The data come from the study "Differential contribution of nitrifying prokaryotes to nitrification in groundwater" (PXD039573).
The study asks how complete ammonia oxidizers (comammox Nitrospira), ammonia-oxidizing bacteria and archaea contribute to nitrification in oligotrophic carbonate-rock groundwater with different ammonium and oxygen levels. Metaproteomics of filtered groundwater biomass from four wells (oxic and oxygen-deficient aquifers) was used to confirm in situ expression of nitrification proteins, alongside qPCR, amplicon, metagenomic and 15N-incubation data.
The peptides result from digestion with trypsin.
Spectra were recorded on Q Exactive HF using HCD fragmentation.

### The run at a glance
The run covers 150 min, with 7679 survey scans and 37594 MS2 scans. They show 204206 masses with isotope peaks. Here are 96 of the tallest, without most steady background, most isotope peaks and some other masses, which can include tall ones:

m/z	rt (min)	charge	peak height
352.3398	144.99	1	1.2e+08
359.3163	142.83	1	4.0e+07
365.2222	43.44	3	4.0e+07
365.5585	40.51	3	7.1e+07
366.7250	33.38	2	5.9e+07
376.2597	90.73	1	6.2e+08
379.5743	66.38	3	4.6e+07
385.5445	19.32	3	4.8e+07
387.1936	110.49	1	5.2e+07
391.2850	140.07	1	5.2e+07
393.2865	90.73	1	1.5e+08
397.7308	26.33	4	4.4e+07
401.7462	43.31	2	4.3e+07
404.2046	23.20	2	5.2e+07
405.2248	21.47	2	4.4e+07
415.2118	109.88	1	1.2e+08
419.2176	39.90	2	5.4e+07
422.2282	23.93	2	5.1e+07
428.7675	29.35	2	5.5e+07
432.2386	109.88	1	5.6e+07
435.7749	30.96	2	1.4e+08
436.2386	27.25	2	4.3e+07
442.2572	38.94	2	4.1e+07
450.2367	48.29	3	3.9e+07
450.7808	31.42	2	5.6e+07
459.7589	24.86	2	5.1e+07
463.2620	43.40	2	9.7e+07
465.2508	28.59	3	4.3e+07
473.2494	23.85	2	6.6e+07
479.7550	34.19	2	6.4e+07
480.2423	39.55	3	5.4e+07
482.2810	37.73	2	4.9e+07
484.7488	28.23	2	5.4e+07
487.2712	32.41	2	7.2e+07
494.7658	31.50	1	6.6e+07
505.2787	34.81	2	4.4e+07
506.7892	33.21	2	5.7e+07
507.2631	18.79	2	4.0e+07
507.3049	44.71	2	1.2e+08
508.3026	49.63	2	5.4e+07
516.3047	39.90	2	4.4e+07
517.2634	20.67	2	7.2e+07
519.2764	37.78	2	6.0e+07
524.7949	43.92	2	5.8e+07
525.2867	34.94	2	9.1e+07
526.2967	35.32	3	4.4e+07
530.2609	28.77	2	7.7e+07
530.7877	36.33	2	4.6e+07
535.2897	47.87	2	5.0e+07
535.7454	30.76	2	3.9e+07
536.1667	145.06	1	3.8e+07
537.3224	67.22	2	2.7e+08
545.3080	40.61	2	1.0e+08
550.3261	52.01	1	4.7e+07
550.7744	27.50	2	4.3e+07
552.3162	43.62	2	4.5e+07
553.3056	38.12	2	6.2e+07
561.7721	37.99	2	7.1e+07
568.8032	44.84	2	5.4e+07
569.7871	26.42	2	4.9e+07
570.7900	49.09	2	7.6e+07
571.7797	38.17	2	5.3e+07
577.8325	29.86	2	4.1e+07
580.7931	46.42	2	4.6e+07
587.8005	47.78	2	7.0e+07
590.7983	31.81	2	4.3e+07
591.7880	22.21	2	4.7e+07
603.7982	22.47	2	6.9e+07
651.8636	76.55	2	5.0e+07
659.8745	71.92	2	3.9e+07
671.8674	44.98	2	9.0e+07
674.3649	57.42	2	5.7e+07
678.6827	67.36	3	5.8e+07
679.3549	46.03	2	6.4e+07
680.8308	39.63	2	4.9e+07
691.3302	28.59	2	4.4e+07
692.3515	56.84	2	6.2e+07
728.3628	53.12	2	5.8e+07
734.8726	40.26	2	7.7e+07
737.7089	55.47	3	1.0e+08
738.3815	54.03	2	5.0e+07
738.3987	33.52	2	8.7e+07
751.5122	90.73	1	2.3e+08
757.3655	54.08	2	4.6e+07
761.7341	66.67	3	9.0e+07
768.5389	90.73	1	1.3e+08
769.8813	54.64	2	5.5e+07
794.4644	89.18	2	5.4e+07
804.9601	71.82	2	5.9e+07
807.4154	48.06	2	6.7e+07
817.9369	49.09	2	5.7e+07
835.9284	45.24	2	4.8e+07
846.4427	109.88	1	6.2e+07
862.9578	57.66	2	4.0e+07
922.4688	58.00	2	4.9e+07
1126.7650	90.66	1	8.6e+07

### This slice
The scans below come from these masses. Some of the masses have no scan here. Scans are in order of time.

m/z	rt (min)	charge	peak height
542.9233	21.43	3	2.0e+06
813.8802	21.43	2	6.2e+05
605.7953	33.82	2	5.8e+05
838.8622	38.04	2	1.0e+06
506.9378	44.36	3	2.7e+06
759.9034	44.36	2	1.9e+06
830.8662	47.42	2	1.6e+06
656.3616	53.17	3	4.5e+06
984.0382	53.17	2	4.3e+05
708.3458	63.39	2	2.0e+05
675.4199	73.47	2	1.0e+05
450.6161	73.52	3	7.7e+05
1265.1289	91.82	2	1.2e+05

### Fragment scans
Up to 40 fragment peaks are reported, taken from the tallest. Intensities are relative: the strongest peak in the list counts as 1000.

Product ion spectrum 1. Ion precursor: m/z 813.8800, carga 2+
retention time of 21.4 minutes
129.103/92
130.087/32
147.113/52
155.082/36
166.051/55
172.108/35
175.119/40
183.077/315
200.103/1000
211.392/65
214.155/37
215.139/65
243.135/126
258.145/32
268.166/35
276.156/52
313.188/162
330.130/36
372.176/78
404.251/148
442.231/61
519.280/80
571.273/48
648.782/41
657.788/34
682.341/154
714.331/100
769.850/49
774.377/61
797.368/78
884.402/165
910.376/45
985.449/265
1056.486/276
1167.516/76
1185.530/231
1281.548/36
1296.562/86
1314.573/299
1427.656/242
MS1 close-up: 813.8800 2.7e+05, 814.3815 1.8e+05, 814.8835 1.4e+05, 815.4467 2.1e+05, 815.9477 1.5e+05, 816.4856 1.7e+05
Proposed peptide: AQIEEATSDYDKEK (confidence 99%)
Marked peaks: 200.103 (b2); 183.077 (b2-NH3); 1314.573 (y11); 1056.486 (y9); 985.449 (y8); 1427.656 (y12); 1185.530 (y10); 884.402 (y7); 313.188 (b3); 682.341 (y5); 404.251 (y3); 243.135 (IE internal); 714.331 (y12^2); 129.103 (y1-H2O); 1296.562 (y11-H2O); 519.280 (y4); 797.368 (y6); 372.176 (IEE internal); 1167.516 (y10-H2O); 215.139 (IE-CO internal); 442.231 (b4); 147.113 (y1); 276.156 (y2); 769.850 (y13-NH3^2); 571.273 (b5); 648.782 (y11-H2O^2); 330.130 (EEA internal); 172.108 (a2); 657.788 (y11^2); 130.087 (y1-NH3); 258.145 (y2-H2O)

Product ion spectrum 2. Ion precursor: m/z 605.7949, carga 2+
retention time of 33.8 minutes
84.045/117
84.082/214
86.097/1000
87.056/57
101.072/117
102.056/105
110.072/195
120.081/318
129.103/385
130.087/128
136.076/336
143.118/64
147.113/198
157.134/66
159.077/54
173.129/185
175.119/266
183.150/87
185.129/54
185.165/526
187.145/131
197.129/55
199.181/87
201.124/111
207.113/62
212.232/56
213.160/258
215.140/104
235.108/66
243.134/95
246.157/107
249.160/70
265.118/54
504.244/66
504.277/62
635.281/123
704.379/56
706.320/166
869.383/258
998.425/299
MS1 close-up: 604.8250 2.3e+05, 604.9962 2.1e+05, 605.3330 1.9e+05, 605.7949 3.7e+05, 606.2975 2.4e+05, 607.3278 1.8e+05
Proposed peptide: VLEYAMEEAR (confidence 99%)
Marked peaks: 86.097 (imm L/I); 185.165 (a2); 136.076 (imm Y); 998.425 (y8); 175.119 (y1); 869.383 (y7); 213.160 (b2); 706.320 (y6); 635.281 (y5); 84.045 (imm E-H2O); 246.157 (y2); 102.056 (imm E); 215.140 (LE-CO internal); 243.134 (LE internal); 504.244 (y4); 235.108 (YA internal); 207.113 (YA-CO internal)

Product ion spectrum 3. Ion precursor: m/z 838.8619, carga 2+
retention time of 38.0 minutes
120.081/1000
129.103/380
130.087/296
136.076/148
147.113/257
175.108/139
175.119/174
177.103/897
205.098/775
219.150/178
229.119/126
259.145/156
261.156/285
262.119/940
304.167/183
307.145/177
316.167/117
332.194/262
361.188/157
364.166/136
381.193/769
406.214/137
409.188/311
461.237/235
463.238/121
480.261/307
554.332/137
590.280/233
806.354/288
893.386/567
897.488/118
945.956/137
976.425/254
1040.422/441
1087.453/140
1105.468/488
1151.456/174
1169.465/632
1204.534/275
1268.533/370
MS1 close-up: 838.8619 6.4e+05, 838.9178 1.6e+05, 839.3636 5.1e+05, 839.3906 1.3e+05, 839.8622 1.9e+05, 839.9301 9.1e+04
Proposed peptide: GFGFVEM(ox)SSEEEANK (confidence 99%)
Marked peaks: 120.081 (imm F); 262.119 (b3); 177.103 (a2); 205.098 (b2); 381.193 (a4); 1169.465 (y10); 893.386 (y8); 1105.468 (y10-CH4SO); 1040.422 (y9); 129.103 (y1-H2O); 1268.533 (y11); 409.188 (b4); 130.087 (y1-NH3); 806.354 (y7); 261.156 (y2); 1204.534 (y11-CH4SO); 332.194 (y3); 147.113 (y1); 976.425 (y9-CH4SO); 461.237 (y4); 590.280 (y5); 304.167 (GFV internal); 1151.456 (y10-H2O); 229.119 (VE internal)

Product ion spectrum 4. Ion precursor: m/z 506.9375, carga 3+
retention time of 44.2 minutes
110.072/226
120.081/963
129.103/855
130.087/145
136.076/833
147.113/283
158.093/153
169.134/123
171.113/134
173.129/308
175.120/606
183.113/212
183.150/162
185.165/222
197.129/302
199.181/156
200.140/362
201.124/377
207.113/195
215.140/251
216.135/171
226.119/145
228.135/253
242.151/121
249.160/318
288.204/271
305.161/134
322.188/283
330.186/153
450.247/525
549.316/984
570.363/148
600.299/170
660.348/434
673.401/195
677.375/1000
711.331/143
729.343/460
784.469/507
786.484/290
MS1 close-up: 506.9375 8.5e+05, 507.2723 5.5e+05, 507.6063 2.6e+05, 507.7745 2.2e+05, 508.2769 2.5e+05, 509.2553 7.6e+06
Proposed peptide: NKDLEEIQVQFR (confidence 98%)
Marked peaks: 677.375 (y5); 549.316 (y4); 120.081 (imm F); 175.120 (y1); 450.247 (y3); 729.343 (b6); 660.348 (y5-NH3); 200.140 (QV-CO internal); 322.188 (y2); 228.135 (QV internal); 600.299 (b5); 158.093 (y1-NH3); 226.119 (b2-NH3); 711.331 (b6-H2O); 305.161 (y2-NH3); 242.151 (IQ internal)

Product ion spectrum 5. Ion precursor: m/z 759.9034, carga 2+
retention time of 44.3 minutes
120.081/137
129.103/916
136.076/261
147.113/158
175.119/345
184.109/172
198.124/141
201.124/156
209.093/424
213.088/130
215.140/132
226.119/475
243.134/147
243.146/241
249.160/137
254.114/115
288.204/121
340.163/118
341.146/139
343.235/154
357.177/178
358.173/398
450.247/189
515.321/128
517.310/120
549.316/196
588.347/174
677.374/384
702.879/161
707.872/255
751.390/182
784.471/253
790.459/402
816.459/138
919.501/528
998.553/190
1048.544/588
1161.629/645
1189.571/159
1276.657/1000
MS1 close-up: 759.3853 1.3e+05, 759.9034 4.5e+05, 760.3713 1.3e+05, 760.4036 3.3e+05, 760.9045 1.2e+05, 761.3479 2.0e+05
Same neutral mass as scan 4, at another charge and at about the same time. The peaks in common include that scan's y1, y3, y4 and y5.
Proposed peptide: NKDLEEIQVQFR (confidence 99%)
Marked peaks: 1276.657 (y10); 1161.629 (y9); 1048.544 (y8); 919.501 (y7); 226.119 (b2-NH3); 790.459 (y6); 358.173 (b3); 677.374 (y5); 175.119 (y1); 243.146 (b2); 549.316 (y4); 450.247 (y3); 751.390 (precursor-NH3^2); 702.879 (y11^2); 243.134 (LE internal); 341.146 (b3-NH3); 120.081 (imm F); 215.140 (LE-CO internal); 340.163 (b3-H2O)

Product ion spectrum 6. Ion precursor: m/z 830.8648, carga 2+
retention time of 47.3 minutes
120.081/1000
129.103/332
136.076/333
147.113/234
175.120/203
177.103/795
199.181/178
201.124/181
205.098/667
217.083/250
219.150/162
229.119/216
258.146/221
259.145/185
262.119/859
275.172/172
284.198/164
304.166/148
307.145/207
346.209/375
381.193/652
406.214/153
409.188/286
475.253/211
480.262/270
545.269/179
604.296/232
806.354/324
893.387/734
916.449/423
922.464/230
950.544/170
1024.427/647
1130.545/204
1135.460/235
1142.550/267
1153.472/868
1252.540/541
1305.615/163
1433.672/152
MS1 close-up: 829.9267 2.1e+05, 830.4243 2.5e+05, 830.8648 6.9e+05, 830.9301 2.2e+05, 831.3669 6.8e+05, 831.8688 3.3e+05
Against scan 3, this peptide measures about 15.99 Da lighter. Shared peaks include scan 3's b2, b3, b4, y1, y7 and y8. Moved by the same mass: scan 3's y9 to 1024.427, y10 to 1153.472, y11 to 1252.540.
Proposed peptide: GFGFVEMSSEEEANK (confidence 99%)
Marked peaks: 120.081 (imm F); 1153.472 (y10); 262.119 (b3); 177.103 (a2); 893.387 (y8); 205.098 (b2); 381.193 (a4); 1024.427 (y9); 1252.540 (y11); 129.103 (y1-H2O); 806.354 (y7); 409.188 (b4); 217.083 (SE internal); 1135.460 (y10-H2O); 147.113 (y1); 229.119 (VE internal); 201.124 (VE-CO internal); 304.166 (GFV internal)

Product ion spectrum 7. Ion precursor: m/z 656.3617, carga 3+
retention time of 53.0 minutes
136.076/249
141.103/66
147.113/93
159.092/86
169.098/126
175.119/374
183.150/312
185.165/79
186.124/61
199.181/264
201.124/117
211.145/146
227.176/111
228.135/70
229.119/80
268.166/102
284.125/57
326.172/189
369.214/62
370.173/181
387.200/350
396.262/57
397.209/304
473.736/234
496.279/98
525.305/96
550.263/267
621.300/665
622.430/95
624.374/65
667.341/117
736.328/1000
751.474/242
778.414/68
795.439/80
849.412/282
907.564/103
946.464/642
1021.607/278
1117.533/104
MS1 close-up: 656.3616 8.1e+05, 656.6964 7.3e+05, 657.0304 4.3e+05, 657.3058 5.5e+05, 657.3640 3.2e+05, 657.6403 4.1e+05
Proposed peptide: LLKPAVEVGNPLDAYPDR (confidence 99%)
Marked peaks: 736.328 (y6); 621.300 (y5); 946.464 (y8); 175.119 (y1); 387.200 (y3); 183.150 (PL-CO internal); 397.209 (PAVE internal); 849.412 (y7); 1021.607 (b10); 550.263 (y4); 199.181 (a2); 136.076 (imm Y); 751.474 (b7); 473.736 (y8^2); 326.172 (PLD internal); 370.173 (y3-NH3); 211.145 (PL internal); 169.098 (PA internal); 201.124 (VE-CO internal); 227.176 (b2); 1117.533 (y10); 907.564 (b9); 268.166 (PAV internal); 496.279 (PAVEV internal); 622.430 (b6); 229.119 (VE internal); 141.103 (PA-CO internal); 396.262 (KPAV internal)

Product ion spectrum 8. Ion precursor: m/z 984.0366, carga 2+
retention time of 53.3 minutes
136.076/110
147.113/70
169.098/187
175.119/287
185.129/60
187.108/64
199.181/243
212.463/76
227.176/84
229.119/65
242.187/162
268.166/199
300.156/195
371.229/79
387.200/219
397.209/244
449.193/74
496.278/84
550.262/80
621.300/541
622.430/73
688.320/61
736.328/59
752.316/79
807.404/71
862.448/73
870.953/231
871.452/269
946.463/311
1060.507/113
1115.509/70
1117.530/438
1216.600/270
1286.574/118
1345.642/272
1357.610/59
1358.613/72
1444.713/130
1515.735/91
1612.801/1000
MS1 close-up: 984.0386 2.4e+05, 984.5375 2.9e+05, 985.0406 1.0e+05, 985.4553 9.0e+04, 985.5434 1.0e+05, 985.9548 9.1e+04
Same neutral mass as scan 7, at another charge and at about the same time. Recurring here: that scan's b6, y1, y3, y4, y5, y6, y8 and y10.
Proposed peptide: LLKPAVEVGNPLDAYPDR (confidence 99%)
Marked peaks: 1612.801 (y15); 621.300 (y5); 1117.530 (y10); 946.463 (y8); 175.119 (y1); 1345.642 (y12); 1216.600 (y11); 871.452 (y16^2+i); 397.209 (PAVE internal); 199.181 (a2); 870.953 (y16^2); 387.200 (y3); 268.166 (PAV internal); 300.156 (AVE internal); 169.098 (PA internal); 242.187 (LK internal); 1444.713 (y13); 1060.507 (y9); 136.076 (imm Y); 1515.735 (y14); 227.176 (b2); 496.278 (PAVEV internal); 550.262 (y4); 622.430 (b6); 229.119 (VE internal); 736.328 (y6)

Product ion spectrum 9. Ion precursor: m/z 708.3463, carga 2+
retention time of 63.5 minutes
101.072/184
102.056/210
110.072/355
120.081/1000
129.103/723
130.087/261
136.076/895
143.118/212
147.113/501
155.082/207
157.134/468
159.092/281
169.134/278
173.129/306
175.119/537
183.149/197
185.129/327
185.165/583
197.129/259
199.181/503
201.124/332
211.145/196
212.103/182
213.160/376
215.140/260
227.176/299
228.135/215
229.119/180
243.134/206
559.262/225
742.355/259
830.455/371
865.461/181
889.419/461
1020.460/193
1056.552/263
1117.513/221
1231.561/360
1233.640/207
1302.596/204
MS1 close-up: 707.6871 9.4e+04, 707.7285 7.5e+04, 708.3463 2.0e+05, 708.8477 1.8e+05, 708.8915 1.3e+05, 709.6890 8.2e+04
Proposed peptide: IAGGPMFEQYFR (confidence 99%)
Marked peaks: 120.081 (imm F); 136.076 (imm Y); 175.119 (y1); 157.134 (a2); 889.419 (y6); 1231.561 (y10); 185.129 (b2); 742.355 (y5); 559.262 (y8^2); 1117.513 (y8); 102.056 (imm E); 1302.596 (y11); 1020.460 (y7); 101.072 (imm Q); 212.103 (GGP internal)

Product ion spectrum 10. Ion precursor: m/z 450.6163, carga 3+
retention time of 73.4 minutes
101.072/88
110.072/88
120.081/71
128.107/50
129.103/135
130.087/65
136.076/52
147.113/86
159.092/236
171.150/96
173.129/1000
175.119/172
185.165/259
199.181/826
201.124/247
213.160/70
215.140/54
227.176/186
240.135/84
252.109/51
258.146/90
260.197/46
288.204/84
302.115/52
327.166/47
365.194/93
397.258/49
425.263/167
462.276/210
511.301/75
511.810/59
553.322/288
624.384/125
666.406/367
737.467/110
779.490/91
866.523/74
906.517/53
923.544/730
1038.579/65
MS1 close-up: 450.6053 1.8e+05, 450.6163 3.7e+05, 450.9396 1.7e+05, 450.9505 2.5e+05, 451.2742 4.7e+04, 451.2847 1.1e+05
Proposed peptide: LITVGSILQHIR (confidence 99%)
Marked peaks: 173.129 (TV-CO internal); 199.181 (a2); 923.544 (y8); 666.406 (y5); 553.322 (y4); 201.124 (TV internal); 462.276 (y8^2); 227.176 (b2); 175.119 (y1); 425.263 (y3); 779.490 (y6); 258.146 (TVG internal); 110.072 (imm H); 101.072 (imm Q); 288.204 (y2); 240.135 (TVG-H2O internal); 866.523 (y7); 511.810 (y9^2); 215.140 (IT internal); 906.517 (y8-NH3)

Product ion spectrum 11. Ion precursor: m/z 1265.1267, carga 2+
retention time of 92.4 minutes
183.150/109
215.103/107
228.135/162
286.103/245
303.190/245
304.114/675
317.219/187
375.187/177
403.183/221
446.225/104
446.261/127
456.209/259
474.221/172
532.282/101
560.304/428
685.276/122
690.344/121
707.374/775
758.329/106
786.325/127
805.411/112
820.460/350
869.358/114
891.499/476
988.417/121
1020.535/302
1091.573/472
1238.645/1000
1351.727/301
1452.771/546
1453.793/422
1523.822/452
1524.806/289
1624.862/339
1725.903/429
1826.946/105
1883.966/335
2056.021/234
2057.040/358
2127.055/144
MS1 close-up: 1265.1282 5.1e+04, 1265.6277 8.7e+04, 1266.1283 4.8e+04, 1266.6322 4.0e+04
Proposed peptide: TSDVAGDGTTTATIFAEAIFNEGLK (confidence 99%)
Marked peaks: 1238.645 (y11); 707.374 (y6); 304.114 (b3); 1452.771 (y13); 891.499 (y8); 1091.573 (y10); 1523.822 (y14); 1725.903 (y16); 560.304 (y5); 2057.040 (y20+i); 820.460 (y7); 1624.862 (y15); 1883.966 (y18); 1020.535 (y9); 1351.727 (y12); 456.209 (b5-H2O); 286.103 (b3-H2O); 2056.021 (y20); 403.183 (b4); 317.219 (y3); 375.187 (a4); 474.221 (b5); 228.135 (VAG internal); 2127.055 (y21); 446.261 (y4); 786.325 (b9-H2O); 685.276 (b8-H2O); 988.417 (b11-H2O); 690.344 (y6-NH3); 215.103 (DV internal); 1826.946 (y17); 446.225 (a5)

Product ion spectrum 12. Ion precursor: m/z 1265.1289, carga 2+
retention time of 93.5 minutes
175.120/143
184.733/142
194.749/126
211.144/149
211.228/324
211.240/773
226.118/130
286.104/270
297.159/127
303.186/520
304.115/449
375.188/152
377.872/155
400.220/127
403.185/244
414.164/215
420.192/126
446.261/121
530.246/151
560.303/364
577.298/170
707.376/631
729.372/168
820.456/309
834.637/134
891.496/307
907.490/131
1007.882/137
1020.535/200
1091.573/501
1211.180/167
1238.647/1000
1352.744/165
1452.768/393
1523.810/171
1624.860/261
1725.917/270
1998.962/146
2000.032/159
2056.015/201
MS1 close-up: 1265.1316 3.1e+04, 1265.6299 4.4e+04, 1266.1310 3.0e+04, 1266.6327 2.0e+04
The same precursor as scan 11. The peaks in common include that scan's y9, y10, y11, y13, y14, y15, y16 and y20.
Proposed peptide: TSDVAGDGTTTATIFAEAIFNEGLK (confidence 99%)
Marked peaks: 1238.647 (y11); 707.376 (y6); 1091.573 (y10); 304.115 (b3); 1452.768 (y13); 560.303 (y5); 820.456 (y7); 891.496 (y8); 286.104 (b3-H2O); 1725.917 (y16); 1624.860 (y15); 403.185 (b4); 2056.015 (y20); 1020.535 (y9); 1523.810 (y14); 375.188 (a4); 446.261 (y4)

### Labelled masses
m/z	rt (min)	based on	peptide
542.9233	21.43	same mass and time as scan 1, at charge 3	AQIEEATSDYDKEK
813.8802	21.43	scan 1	AQIEEATSDYDKEK
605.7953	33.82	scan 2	VLEYAMEEAR
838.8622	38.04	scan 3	GFGFVEM(ox)SSEEEANK
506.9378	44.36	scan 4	NKDLEEIQVQFR
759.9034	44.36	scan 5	NKDLEEIQVQFR
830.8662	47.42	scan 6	GFGFVEMSSEEEANK
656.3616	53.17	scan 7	LLKPAVEVGNPLDAYPDR
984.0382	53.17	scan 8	LLKPAVEVGNPLDAYPDR
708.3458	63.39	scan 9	IAGGPMFEQYFR
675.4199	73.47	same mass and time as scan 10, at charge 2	LITVGSILQHIR
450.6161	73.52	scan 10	LITVGSILQHIR
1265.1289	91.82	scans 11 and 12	TSDVAGDGTTTATIFAEAIFNEGLK